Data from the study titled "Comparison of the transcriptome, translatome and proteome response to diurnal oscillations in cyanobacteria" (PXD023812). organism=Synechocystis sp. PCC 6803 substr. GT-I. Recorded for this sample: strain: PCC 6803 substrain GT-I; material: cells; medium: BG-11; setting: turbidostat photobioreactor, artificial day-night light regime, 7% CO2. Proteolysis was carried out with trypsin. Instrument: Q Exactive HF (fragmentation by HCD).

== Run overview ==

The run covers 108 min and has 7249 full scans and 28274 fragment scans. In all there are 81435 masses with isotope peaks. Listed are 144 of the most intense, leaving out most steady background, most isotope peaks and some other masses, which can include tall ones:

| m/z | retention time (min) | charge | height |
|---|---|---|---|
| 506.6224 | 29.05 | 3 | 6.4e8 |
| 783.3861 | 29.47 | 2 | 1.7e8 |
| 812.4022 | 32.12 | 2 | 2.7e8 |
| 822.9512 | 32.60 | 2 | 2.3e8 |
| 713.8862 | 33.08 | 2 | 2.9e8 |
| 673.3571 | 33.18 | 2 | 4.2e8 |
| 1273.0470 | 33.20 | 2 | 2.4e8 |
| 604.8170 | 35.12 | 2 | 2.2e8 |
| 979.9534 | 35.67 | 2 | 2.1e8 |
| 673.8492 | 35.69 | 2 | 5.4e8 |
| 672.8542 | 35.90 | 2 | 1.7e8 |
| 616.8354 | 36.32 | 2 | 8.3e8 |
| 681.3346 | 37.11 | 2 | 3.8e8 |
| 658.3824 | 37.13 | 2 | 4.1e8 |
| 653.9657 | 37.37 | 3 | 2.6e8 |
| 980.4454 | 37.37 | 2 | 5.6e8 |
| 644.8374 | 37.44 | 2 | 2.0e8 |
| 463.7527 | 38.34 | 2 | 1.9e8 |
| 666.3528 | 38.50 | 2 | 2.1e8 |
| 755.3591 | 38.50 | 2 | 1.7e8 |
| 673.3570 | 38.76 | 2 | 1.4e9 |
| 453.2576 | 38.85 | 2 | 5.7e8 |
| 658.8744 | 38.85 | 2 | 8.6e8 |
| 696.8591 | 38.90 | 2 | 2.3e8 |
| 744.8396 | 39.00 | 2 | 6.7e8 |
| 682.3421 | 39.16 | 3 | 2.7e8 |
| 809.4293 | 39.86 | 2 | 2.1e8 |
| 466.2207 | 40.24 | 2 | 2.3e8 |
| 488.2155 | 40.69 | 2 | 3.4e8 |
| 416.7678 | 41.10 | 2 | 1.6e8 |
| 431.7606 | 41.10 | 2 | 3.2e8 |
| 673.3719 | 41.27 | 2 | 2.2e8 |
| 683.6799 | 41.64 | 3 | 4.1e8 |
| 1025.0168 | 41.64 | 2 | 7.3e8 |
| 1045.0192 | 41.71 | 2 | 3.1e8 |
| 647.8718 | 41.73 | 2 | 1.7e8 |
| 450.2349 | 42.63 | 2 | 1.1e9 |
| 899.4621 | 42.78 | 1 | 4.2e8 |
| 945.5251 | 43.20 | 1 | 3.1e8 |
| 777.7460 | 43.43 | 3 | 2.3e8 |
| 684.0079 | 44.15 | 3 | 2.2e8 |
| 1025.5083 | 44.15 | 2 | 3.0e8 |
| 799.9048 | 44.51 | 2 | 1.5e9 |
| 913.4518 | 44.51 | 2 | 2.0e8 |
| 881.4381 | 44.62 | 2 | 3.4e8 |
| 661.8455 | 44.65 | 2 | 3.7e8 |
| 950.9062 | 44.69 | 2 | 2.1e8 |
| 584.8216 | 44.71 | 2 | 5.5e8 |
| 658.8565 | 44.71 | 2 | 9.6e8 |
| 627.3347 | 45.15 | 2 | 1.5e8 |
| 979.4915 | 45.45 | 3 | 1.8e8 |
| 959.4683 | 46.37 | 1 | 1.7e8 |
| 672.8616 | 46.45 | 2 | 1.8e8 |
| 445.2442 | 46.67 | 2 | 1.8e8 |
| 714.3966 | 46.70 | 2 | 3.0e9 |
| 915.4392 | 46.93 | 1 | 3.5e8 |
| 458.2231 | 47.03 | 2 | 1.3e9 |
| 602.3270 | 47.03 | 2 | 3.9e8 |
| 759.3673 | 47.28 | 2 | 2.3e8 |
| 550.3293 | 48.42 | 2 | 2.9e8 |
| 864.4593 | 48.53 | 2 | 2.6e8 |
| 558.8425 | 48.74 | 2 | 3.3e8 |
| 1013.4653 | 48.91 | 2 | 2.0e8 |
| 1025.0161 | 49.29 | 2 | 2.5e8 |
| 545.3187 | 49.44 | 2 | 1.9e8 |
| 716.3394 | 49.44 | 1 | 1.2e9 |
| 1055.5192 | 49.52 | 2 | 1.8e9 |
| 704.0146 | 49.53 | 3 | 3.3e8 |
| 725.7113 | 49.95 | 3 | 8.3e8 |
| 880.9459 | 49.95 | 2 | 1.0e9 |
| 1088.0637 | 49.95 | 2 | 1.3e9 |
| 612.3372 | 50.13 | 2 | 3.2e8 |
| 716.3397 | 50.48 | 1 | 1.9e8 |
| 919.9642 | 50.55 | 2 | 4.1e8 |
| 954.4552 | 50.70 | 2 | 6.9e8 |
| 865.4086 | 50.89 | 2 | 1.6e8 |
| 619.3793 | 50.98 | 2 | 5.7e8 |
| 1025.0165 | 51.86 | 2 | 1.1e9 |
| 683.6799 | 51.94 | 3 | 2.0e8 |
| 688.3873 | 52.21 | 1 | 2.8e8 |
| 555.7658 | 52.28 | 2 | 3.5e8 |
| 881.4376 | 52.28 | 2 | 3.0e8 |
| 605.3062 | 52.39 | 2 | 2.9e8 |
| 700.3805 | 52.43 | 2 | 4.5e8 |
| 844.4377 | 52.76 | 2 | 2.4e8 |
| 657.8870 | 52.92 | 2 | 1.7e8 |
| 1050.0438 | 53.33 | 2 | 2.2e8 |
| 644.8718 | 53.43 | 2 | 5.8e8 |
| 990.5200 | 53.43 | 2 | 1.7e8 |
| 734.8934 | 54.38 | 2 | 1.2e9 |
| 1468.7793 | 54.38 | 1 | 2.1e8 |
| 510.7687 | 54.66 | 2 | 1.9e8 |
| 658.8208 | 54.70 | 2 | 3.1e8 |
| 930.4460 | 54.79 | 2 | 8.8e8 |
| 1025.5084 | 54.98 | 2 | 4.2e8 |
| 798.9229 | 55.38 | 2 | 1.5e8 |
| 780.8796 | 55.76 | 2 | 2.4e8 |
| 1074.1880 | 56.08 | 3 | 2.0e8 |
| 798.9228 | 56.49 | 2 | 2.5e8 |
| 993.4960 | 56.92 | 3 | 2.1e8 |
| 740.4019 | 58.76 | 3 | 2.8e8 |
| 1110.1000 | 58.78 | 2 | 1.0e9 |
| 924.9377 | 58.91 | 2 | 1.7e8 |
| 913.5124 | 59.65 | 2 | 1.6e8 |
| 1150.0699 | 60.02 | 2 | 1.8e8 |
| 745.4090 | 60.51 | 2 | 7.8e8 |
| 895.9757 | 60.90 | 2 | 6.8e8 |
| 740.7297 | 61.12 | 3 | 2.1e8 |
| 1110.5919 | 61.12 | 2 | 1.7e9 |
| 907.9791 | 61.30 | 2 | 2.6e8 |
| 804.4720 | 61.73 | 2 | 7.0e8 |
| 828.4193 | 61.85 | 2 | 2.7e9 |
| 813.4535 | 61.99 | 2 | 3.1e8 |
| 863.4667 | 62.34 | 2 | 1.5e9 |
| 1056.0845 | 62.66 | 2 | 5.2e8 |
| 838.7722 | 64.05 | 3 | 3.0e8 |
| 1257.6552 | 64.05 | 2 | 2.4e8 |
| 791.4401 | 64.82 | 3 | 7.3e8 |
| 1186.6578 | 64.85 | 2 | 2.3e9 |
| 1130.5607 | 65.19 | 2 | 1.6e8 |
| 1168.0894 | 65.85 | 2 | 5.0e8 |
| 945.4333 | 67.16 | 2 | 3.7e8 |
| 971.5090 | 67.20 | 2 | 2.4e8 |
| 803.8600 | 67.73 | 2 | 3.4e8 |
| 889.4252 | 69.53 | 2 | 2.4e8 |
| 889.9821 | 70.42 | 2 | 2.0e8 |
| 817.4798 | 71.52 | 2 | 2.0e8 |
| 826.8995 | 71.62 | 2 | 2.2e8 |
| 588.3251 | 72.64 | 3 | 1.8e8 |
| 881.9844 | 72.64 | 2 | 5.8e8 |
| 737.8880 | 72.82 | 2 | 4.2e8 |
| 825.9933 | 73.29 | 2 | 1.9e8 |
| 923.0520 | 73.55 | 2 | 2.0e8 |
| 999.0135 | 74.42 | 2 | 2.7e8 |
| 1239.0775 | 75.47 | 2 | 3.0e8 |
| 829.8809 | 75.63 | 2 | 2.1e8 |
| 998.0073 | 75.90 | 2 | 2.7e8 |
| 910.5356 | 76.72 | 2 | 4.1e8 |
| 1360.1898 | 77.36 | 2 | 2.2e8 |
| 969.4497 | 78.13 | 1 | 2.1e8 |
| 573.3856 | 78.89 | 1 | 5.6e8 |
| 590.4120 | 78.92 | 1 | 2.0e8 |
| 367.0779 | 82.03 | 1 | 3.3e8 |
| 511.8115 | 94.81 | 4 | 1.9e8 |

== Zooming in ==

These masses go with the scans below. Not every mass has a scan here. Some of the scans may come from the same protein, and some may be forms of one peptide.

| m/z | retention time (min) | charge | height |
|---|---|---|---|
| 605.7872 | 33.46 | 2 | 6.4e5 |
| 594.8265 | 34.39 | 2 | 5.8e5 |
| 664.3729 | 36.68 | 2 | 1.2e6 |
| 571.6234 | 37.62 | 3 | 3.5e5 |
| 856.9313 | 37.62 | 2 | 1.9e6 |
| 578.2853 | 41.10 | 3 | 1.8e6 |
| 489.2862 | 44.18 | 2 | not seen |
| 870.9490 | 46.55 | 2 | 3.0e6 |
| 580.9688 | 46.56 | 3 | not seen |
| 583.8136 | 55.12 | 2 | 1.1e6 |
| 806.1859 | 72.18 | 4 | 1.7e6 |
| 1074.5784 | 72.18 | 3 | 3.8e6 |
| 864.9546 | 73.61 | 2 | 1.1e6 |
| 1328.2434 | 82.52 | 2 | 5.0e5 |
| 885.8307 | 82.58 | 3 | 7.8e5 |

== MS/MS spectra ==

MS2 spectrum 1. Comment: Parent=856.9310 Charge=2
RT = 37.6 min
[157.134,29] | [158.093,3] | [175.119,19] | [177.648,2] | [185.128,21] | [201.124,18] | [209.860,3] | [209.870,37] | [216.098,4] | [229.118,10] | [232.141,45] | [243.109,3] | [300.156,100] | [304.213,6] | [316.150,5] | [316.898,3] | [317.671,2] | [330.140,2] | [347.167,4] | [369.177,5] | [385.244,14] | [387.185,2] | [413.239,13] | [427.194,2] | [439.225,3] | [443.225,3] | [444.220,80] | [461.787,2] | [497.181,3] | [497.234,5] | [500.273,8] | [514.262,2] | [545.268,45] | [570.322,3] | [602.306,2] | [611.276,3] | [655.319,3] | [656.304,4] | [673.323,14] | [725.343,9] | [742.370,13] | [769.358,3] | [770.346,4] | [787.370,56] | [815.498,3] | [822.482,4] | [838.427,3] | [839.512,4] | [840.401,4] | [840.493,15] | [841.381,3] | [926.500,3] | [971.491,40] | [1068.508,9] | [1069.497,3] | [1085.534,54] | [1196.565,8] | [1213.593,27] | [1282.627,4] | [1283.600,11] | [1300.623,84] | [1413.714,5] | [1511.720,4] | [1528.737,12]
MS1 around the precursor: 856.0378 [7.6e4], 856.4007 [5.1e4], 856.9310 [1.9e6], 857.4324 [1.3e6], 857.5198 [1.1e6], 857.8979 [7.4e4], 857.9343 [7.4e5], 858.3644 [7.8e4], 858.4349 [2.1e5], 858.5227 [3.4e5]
Assignment: AIDISQNLANQTPDGR
P(correct): 99%
Source protein: Aminopeptidase N (ape2, P74527)
Interpreted peaks:
175.12 y(1) +R
232.14 y(2) +G
347.17 y(3) +D
444.22 y(4) +P
545.27 y(5) +T
673.32 y(6) +Q
787.37 y(7) +N
971.49 y(9) +LA
1085.53 y(10) +N
1213.59 y(11) +Q
1300.62 y(12) +S
1413.71 y(13) +I
1528.74 y(14) +D
185.13 b(2) +AI
300.16 b(3) +D
413.24 b(4) +I
500.27 b(5) +S
742.37 b(7) +QN
926.50 b(9) +LA
158.09 y(1)-NH3
330.14 y(3)-NH3
427.19 y(4)-NH3
655.32 y(6)-H2O
656.30 y(6)-NH3
769.36 y(7)-H2O
770.35 y(7)-NH3
840.40 y(8)-H2O
841.38 y(8)-NH3
1068.51 y(10)-NH3
1196.57 y(11)-NH3
1283.60 y(12)-NH3
1511.72 y(14)-NH3
725.34 b(7)-NH3
838.43 b(8)-NH3
157.13 a(2)
385.24 a(4)
201.12 int IS
216.10 int SQ
229.12 int ID
243.11 int QN
316.15 int DIS
443.23 int ISQN

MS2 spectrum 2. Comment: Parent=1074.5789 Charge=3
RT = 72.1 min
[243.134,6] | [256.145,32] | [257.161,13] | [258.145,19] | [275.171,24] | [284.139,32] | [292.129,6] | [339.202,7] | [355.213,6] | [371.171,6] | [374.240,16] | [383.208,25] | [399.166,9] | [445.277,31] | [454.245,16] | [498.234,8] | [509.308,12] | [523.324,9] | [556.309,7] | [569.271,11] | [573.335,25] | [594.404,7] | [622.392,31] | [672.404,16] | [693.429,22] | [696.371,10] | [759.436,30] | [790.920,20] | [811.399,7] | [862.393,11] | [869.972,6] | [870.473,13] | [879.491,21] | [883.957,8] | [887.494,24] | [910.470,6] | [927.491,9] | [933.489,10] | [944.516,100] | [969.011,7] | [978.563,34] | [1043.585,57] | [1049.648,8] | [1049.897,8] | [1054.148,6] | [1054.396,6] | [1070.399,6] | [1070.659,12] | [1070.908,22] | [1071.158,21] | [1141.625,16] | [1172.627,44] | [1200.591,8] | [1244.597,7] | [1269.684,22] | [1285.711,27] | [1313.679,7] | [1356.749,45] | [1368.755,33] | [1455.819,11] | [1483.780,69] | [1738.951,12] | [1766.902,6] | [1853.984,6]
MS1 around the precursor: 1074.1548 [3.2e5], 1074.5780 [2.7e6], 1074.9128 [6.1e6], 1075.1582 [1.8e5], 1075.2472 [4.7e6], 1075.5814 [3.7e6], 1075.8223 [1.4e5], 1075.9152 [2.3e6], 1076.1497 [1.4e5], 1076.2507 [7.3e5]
Assignment: VALGPAIAGEVYQVDPWVALEVGQSVQAVQK
P(correct): 99%
Source protein: Purine nucleoside phosphorylase slr1573 (slr1573, P74606)
Interpreted peaks:
275.17 y(2) +QK
374.24 y(3) +V
445.28 y(4) +A
573.34 y(5) +Q
672.40 y(6) +V
759.44 y(7) +S
887.49 y(8) +Q
944.52 y(9) +G
1043.59 y(10) +V
1172.63 y(11) +E
1285.71 y(12) +L
1356.75 y(13) +A
1455.82 y(14) +V
1738.95 y(16) +PW
869.97 y(16)++
1853.98 y(17) +D
927.49 y(17)++
509.31 b(6)
622.39 b(7) +I
693.43 b(8) +A
879.49 b(10) +GE
978.56 b(11) +V
1141.63 b(12) +Y
1269.68 b(13) +Q
1368.76 b(14) +V
1483.78 b(15) +D
1766.90 b(17) +PW
257.16 y(2)-H2O
258.15 y(2)-NH3
556.31 y(5)-NH3
870.47 y(8)-NH3
243.13 int LE
256.15 int PW-CO
284.14 int PW
292.13 int YQ
339.20 int ALGP
383.21 int PWV
399.17 int DPW
454.25 int PWVA
498.23 int VDPW
696.37 int PWVALE

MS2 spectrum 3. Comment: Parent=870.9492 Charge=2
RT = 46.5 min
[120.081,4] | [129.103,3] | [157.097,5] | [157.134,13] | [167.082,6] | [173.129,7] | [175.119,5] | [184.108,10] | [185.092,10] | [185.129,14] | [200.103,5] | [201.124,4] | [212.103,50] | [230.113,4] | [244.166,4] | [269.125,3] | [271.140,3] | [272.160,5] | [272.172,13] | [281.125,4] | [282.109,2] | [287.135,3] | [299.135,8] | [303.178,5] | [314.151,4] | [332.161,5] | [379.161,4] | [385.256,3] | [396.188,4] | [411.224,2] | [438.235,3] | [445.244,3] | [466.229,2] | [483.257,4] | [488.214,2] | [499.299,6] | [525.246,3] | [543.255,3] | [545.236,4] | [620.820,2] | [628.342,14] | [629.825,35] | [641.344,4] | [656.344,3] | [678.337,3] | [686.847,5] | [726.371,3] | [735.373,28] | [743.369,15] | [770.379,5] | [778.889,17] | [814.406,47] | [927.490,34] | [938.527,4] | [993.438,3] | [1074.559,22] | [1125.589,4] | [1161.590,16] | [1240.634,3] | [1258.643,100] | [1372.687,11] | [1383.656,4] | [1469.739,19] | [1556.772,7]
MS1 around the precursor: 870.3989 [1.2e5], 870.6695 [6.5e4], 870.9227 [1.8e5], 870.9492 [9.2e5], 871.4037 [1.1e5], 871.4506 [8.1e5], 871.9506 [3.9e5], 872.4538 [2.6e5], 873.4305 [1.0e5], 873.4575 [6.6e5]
Assignment: AISPNPSFIADENLPR
P(correct): 99%
Source protein: Ribosomal protein uS12 methylthiotransferase RimO (rimO, Q55803)
Interpreted peaks:
175.12 y(1) +R
272.17 y(2) +P
385.26 y(3) +L
499.30 y(4) +N
628.34 y(5) +E
743.37 y(6) +D
1074.56 y(9) +FIA
1161.59 y(10) +S
1258.64 y(11) +P
629.83 y(11)++
1372.69 y(12) +N
686.85 y(12)++
735.37 y(13)++ +P
1556.77 y(14) +S
778.89 y(14)++
185.13 b(2) +AI
272.16 b(3) +S
483.26 b(5) +PN
814.41 b(8) +PSF
927.49 b(9) +I
1469.74 b(14)
1240.63 y(11)-H2O
620.82 y(11)-H2O++
678.34 y(12)-NH3++
726.37 y(13)-H2O++
770.38 y(14)-NH3++
466.23 b(5)-NH3
157.13 a(2)
244.17 a(3)
157.10 int SP-CO
167.08 int SP-H2O
173.13 int IS-CO
184.11 int PN-CO
185.09 int SP
201.12 int IS
212.10 int PN
281.13 int SPN-H2O
299.14 int SPN
314.15 int PSF-H2O
332.16 int PSF
396.19 int SPNP
445.24 int PSFI
543.26 int PNPSF
656.34 int PNPSFI
120.08 Imm-F

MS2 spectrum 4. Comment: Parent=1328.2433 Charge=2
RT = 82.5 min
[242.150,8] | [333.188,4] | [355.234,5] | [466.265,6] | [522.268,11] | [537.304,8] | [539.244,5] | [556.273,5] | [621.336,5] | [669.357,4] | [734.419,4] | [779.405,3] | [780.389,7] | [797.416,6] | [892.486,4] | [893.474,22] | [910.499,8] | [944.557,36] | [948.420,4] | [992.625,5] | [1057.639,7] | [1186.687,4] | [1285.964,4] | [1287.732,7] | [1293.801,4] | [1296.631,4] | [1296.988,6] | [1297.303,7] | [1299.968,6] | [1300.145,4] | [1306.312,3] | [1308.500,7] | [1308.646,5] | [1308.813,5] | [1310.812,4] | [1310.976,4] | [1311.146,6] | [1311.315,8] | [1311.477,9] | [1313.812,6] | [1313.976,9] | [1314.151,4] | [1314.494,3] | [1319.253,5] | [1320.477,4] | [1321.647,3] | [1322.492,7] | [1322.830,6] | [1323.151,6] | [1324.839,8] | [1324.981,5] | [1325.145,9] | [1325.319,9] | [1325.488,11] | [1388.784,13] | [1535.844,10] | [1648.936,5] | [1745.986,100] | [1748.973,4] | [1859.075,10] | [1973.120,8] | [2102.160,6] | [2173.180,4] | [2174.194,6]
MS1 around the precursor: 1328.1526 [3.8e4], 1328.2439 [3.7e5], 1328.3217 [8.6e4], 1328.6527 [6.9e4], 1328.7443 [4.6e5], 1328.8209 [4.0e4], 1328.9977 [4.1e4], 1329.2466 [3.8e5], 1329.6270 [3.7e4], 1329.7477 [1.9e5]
Assignment: QLLQAENLPLFTTEIPLLVAFER
P(correct): 99%
Source protein: Slr0929 protein (slr0929, Q55501)
Interpreted peaks:
522.27 y(4)
621.34 y(5) +V
734.42 y(6) +L
944.56 y(8) +PL
1057.64 y(9) +I
1186.69 y(10) +E
1287.73 y(11) +T
1388.78 y(12) +T
1535.84 y(13) +F
1648.94 y(14) +L
1745.99 y(15) +P
1859.08 y(16) +L
1973.12 y(17) +N
2102.16 y(18) +E
2173.18 y(19) +A
242.15 b(2) +QL
355.23 b(3) +L
797.42 b(7)
910.50 b(8) +L
466.27 b(4)-NH3
537.30 b(5)-NH3
779.41 b(7)-H2O
780.39 b(7)-NH3
892.49 b(8)-H2O
893.47 b(8)-NH3
2174.19 y(19) M+1

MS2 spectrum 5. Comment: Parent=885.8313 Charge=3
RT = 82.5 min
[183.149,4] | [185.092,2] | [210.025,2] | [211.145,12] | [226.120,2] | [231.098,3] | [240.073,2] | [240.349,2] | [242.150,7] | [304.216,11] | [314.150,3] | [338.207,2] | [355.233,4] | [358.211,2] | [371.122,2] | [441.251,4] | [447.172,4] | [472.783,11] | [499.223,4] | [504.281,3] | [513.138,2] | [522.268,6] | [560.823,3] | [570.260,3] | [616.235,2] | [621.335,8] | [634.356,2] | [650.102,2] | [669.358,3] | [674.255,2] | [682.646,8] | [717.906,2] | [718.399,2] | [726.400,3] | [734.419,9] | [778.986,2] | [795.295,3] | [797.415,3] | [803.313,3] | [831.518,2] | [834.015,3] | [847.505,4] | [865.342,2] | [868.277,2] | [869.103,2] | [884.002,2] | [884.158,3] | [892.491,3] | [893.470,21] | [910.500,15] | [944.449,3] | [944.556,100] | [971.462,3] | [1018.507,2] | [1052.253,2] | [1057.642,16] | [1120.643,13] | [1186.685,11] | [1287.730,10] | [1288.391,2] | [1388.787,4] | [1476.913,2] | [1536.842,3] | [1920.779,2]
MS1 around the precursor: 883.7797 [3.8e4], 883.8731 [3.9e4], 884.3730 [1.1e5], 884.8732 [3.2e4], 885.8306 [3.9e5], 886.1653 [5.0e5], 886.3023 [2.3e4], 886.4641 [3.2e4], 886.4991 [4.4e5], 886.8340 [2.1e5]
The same neutral mass as scan 4, in a different charge state and at about the same time. Recurring here: that scan's y(4), y(5), y(6), y(8), y(9), y(10), y(11) and y(12).
Assignment: QLLQAENLPLFTTEIPLLVAFER
P(correct): 99%
Source protein: Slr0929 protein (slr0929, Q55501)
Interpreted peaks:
226.12 y(3)++ +FER
522.27 y(4) +A
621.34 y(5) +V
734.42 y(6) +L
847.51 y(7) +L
944.56 y(8) +P
472.78 y(8)++
1057.64 y(9) +I
1186.69 y(10) +E
1287.73 y(11) +T
1388.79 y(12) +T
242.15 b(2) +QL
355.23 b(3) +L
797.42 b(7)
910.50 b(8) +L
1120.64 b(10) +PL
338.21 b(3)-NH3
892.49 b(8)-H2O
893.47 b(8)-NH3
183.15 int LP-CO
211.15 int LP
231.10 int TE
358.21 int PLF

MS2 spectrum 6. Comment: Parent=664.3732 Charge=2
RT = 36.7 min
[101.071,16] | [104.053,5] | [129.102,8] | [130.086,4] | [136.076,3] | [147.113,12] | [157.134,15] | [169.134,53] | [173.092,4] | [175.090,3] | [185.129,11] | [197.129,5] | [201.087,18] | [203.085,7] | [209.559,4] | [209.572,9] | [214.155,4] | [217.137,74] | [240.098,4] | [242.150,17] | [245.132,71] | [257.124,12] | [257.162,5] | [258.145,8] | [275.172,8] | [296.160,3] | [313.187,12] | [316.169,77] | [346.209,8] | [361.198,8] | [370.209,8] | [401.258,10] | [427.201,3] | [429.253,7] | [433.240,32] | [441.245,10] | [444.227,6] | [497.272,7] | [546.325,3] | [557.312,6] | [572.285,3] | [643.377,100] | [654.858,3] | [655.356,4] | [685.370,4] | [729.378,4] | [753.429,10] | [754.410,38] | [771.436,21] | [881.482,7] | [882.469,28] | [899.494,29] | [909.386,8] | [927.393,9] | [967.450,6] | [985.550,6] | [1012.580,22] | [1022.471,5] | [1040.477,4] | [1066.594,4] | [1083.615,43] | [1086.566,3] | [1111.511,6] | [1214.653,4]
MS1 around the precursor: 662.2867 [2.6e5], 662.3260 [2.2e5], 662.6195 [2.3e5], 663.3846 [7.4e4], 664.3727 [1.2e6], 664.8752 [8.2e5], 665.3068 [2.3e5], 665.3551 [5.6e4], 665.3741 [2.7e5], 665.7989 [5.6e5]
Assignment: LMALQQPISAQK
P(correct): 99%
Source protein: Ribosomal protein uS12 methylthiotransferase RimO (rimO, Q55803)
Interpreted peaks:
147.11 y(1) +K
275.17 y(2) +Q
346.21 y(3) +A
433.24 y(4) +S
546.33 y(5) +I
643.38 y(6) +P
771.44 y(7) +Q
899.49 y(8) +Q
1012.58 y(9) +L
1083.62 y(10) +A
1214.65 y(11) +M
245.13 b(2) +LM
316.17 b(3) +A
429.25 b(4) +L
557.31 b(5) +Q
685.37 b(6) +Q
129.10 y(1)-H2O
130.09 y(1)-NH3
257.16 y(2)-H2O
258.15 y(2)-NH3
313.19 y(6)-H2O++
753.43 y(7)-H2O
754.41 y(7)-NH3
881.48 y(8)-H2O
882.47 y(8)-NH3
441.25 y(8)-H2O++
1066.59 y(10)-NH3
217.14 a(2)
401.26 a(4)
157.13 int AL-CO
175.09 int MA-CO
185.13 int AL
203.09 int MA
214.16 int LQ-CO
242.15 int LQ
257.12 int QQ
370.21 int LQQ
444.23 int MALQ
497.27 int PISAQ
101.07 Imm-Q
104.05 Imm-M

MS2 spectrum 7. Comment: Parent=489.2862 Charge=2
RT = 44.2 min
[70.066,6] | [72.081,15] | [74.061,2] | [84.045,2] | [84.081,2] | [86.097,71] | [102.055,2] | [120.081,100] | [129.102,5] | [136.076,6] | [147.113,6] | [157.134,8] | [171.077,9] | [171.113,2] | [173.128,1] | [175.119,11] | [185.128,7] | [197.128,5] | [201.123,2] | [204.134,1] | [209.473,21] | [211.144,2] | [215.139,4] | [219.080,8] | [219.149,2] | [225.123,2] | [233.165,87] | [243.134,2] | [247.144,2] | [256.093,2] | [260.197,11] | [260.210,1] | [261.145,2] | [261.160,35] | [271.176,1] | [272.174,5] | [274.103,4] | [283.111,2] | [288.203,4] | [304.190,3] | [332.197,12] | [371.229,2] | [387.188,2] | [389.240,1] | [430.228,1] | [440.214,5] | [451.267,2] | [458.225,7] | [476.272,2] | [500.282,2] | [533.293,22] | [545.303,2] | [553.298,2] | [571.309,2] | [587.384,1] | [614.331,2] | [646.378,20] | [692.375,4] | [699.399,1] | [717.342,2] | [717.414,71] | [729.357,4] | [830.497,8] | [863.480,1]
Assignment: FLALGSELK
P(correct): 99%
Source protein: Purine nucleoside phosphorylase slr1573 (slr1573, P74606)
Interpreted peaks:
147.11 y(1) +K
260.20 y(2) +L
389.24 y(3) +E
476.27 y(4) +S
533.29 y(5) +G
646.38 y(6) +L
717.41 y(7) +A
830.50 y(8) +L
261.16 b(2) +FL
332.20 b(3) +A
129.10 y(1)-H2O
371.23 y(3)-H2O
699.40 y(7)-H2O
233.17 a(2)
157.13 int LA-CO
171.11 int LG
185.13 int LA
215.14 int EL-CO
225.12 int EL-H2O
243.13 int EL
256.09 int GSE-H2O
274.10 int GSE
387.19 int LGSE
84.05 Imm-E-H2O
84.08 Imm-K-NH3
86.10 Imm-L/I
102.06 Imm-E
120.08 Imm-F

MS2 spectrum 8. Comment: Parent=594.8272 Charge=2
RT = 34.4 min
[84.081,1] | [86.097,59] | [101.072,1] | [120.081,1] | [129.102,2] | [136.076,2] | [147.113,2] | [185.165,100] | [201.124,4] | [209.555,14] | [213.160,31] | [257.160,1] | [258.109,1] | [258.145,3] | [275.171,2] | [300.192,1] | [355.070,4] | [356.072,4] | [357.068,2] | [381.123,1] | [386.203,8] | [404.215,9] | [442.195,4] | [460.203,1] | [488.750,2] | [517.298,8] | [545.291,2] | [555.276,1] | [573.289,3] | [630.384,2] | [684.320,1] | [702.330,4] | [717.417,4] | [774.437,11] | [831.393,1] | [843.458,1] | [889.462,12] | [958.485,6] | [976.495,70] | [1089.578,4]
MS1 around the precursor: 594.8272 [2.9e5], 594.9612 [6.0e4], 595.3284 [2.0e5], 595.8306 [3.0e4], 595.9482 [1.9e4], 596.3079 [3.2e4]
Assignment: VISN(deam)GSLIEQK
P(correct): 99%
Source protein: Aminopeptidase N (ape2, P74527)
Interpreted peaks:
147.11 y(1) +K
275.17 y(2) +Q
404.22 y(3) +E
517.30 y(4) +I
630.38 y(5) +L
717.42 y(6) +S
774.44 y(7) +G
889.46 y(8) +N(deam)
976.50 y(9) +S
488.75 y(9)++
1089.58 y(10) +I
545.29 y(10)++
213.16 b(2) +VI
300.19 b(3) +S
129.10 y(1)-H2O
257.16 y(2)-H2O
258.15 y(2)-NH3
386.20 y(3)-H2O
958.49 y(9)-H2O
185.17 a(2)
201.12 int IS
258.11 int EQ
84.08 Imm-K-NH3
86.10 Imm-L/I
101.07 Imm-Q

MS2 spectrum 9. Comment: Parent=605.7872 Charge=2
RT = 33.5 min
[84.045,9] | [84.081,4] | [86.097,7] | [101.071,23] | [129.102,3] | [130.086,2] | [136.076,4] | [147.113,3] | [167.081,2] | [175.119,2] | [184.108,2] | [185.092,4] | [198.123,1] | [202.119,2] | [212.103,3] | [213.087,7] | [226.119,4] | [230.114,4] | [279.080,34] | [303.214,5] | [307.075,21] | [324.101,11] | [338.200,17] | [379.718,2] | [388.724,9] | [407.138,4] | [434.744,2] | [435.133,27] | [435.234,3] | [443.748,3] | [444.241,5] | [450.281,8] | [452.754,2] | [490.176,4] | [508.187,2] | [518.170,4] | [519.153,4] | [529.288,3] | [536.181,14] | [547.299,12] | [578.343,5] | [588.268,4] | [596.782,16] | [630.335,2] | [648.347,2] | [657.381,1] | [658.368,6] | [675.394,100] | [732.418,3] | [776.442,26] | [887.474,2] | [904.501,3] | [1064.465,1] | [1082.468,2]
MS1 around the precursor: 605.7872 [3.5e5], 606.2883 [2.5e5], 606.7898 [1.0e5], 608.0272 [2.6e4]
Assignment: C(pyrocam)YQTPQFRK
P(correct): 75%
Source protein: Phycocyanobilin:ferredoxin oxidoreductase (pcyA, Q55891), if the peptide is right
Interpreted peaks:
147.11 y(1) +K
303.21 y(2) +R
450.28 y(3) +F
578.34 y(4) +Q
675.39 y(5) +P
338.20 y(5)++
776.44 y(6) +T
388.72 y(6)++
904.50 y(7) +Q
452.75 y(7)++
307.08 b(2) +C(pyrocam)Y
435.13 b(3) +Q
536.18 b(4) +T
1064.47 b(8)
129.10 y(1)-H2O
130.09 y(1)-NH3
658.37 y(5)-NH3
379.72 y(6)-H2O++
887.47 y(7)-NH3
443.75 y(7)-H2O++
444.24 y(7)-NH3++
518.17 b(4)-H2O
519.15 b(4)-NH3
279.08 a(2)
407.14 a(3)
508.19 a(4)
596.78 prec-H2O++
198.12 int PQ-CO
202.12 int QT-CO
212.10 int QT-H2O
226.12 int PQ
230.11 int QT
529.29 int PQFR
84.05 Imm-Q-NH3
84.08 Imm-K-NH3
101.07 Imm-Q
136.08 Imm-Y

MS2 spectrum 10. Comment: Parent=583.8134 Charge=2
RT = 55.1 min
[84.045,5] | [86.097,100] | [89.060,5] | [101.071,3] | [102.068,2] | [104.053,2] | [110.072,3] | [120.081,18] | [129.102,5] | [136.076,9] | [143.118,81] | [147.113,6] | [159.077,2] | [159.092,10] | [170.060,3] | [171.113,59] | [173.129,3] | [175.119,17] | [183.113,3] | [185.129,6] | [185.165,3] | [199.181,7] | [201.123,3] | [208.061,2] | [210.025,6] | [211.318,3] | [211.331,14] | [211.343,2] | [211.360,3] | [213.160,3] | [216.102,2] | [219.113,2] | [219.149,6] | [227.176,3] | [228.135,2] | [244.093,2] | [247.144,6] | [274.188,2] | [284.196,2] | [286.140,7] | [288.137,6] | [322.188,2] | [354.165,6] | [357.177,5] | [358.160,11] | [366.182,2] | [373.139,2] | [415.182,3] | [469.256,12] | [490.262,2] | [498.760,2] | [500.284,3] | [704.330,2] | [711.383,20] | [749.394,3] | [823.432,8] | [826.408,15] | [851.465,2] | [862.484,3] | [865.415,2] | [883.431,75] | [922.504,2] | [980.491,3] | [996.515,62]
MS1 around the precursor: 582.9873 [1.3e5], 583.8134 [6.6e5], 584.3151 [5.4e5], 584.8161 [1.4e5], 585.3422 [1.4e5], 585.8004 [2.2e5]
Assignment: AVLGDELFFR
P(correct): 99%
Source protein: Aminopeptidase N (ape2, P74527)
Interpreted peaks:
175.12 y(1) +R
322.19 y(2) +F
469.26 y(3) +F
711.38 y(5) +EL
826.41 y(6) +D
883.43 y(7) +G
996.52 y(8) +L
498.76 y(8)++
171.11 b(2) +AV
284.20 b(3) +L
865.42 y(7)-H2O
143.12 a(2)
185.17 int VL-CO
213.16 int VL
286.14 int LGD
358.16 int DEL
415.18 int LGDE
84.05 Imm-E-H2O
86.10 Imm-L/I
120.08 Imm-F

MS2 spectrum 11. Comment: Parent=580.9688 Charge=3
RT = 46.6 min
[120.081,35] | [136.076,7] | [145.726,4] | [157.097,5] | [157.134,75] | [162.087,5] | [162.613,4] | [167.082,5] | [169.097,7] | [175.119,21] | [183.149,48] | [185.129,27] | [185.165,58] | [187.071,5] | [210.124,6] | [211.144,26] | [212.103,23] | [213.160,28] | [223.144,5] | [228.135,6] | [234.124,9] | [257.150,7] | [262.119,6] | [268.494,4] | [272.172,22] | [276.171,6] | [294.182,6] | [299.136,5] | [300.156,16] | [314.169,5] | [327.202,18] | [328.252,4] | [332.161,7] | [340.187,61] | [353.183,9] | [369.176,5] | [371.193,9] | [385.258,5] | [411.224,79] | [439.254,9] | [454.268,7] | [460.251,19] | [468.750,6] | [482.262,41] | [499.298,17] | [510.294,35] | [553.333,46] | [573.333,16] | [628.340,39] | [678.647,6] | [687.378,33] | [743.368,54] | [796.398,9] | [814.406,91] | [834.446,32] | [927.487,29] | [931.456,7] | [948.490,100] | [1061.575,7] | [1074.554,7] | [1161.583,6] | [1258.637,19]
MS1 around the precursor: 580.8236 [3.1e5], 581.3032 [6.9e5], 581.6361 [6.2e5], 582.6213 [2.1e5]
The same neutral mass as scan 3, in a different charge state and at about the same time. The peaks in common include scan 3's y(2), y(3), y(4), y(5), y(6), y(9), y(10) and y(11).
Assignment: AISPNPSFIADENLPR
P(correct): 99%
Source protein: Ribosomal protein uS12 methylthiotransferase RimO (rimO, Q55803)
Interpreted peaks:
175.12 y(1) +R
272.17 y(2) +P
385.26 y(3) +L
499.30 y(4) +N
628.34 y(5) +E
743.37 y(6) +D
1074.55 y(9) +FIA
1161.58 y(10) +S
1258.64 y(11) +P
185.13 b(2) +AI
814.41 b(8)
927.49 b(9) +I
796.40 b(8)-H2O
157.13 a(2)
299.14 int SPN
300.16 int IAD
332.16 int PSF
120.08 Imm-F
Further peaks fit a co-eluting peptide: VLNFNLGVER, charge 2, m/z 580.82; its peaks: b(2) 213.16, b(3) 327.20, y(4) 460.25, y(5) 573.33, y(6) 687.38, y(7) 834.45, y(8) 948.49, y(9) 1061.58

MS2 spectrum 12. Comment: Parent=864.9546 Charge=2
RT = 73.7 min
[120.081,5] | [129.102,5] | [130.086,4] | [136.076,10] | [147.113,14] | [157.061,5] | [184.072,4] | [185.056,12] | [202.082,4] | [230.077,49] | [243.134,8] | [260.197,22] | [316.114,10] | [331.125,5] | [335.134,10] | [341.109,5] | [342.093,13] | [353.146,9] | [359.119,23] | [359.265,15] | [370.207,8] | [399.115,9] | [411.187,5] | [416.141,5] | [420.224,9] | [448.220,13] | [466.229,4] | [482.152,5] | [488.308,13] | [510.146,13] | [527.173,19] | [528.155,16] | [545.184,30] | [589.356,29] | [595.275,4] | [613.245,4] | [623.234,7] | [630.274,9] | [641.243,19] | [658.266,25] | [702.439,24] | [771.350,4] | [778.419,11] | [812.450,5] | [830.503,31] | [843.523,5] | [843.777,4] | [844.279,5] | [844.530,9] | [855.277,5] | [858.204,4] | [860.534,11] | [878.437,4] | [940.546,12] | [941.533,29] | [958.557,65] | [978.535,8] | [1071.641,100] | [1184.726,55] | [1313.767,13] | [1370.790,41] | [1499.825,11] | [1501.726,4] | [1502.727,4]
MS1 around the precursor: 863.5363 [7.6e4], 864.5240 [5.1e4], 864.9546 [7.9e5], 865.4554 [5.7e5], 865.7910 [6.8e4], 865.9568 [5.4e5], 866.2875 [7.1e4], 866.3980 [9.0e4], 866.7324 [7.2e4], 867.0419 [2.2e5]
Assignment: NN(deam)EGEIIQQLTEVLK
P(correct): 90%
Alternative assignments: N(deam)NEGEIIQQLTEVLK, 10%
Source protein: Aminopeptidase N (ape2, P74527)
Interpreted peaks (best match):
147.11 y(1) +K
260.20 y(2) +L
359.27 y(3) +V
488.31 y(4) +E
589.36 y(5) +T
702.44 y(6) +L
830.50 y(7) +Q
958.56 y(8) +Q
1071.64 y(9) +I
1184.73 y(10) +I
1313.77 y(11) +E
1370.79 y(12) +G
1499.83 y(13) +E
230.08 b(2) +NN(deam)
359.12 b(3) +E
416.14 b(4) +G
545.18 b(5) +E
658.27 b(6) +I
771.35 b(7) +I
129.10 y(1)-H2O
130.09 y(1)-NH3
940.55 y(8)-H2O
941.53 y(8)-NH3
341.11 b(3)-H2O
342.09 b(3)-NH3
399.12 b(4)-NH3
527.17 b(5)-H2O
528.16 b(5)-NH3
641.24 b(6)-NH3
202.08 a(2)
331.13 a(3)
630.27 a(6)
243.13 int EI
316.11 int EGE
370.21 int IQQ

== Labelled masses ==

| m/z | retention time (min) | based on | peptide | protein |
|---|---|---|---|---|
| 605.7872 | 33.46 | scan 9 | C(pyrocam)YQTPQFRK (uncertain) | pcyA, if the peptide is right |
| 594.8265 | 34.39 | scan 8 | VISN(deam)GSLIEQK | ape2 |
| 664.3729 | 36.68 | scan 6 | LMALQQPISAQK | rimO |
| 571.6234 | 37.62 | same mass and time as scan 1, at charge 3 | AIDISQNLANQTPDGR | ape2 |
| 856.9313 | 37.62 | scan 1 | AIDISQNLANQTPDGR | ape2 |
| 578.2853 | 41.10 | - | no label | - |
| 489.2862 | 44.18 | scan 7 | FLALGSELK | slr1573 |
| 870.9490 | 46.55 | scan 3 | AISPNPSFIADENLPR | rimO |
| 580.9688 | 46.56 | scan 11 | AISPNPSFIADENLPR | rimO |
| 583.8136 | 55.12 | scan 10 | AVLGDELFFR | ape2 |
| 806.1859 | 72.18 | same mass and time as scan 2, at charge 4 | VALGPAIAGEVYQVDPWVALEVGQSVQAVQK | slr1573 |
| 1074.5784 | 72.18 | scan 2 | VALGPAIAGEVYQVDPWVALEVGQSVQAVQK | slr1573 |
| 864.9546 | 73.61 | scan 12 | NN(deam)EGEIIQQLTEVLK (site uncertain) | ape2 |
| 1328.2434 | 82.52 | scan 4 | QLLQAENLPLFTTEIPLLVAFER | Slr0929 protein (Q55501) |
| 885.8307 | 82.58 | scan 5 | QLLQAENLPLFTTEIPLLVAFER | Slr0929 protein (Q55501) |

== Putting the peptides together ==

- Scans 1, 8, 10 and 12: 4 peptides of Aminopeptidase N (ape2, P74527). These scans cover residues 176-186, 404-413, 683-697 and 793-808 of its 869 residues.
- Scans 2 and 7: 2 peptides of Purine nucleoside phosphorylase slr1573 (slr1573, P74606). These scans cover residues 139-147 and 151-181 of its 264 residues.
- Scans 3, 6 and 11: 2 peptides of Ribosomal protein uS12 methylthiotransferase RimO (rimO, Q55803). These scans cover residues 122-137 and 359-370 of its 443 residues.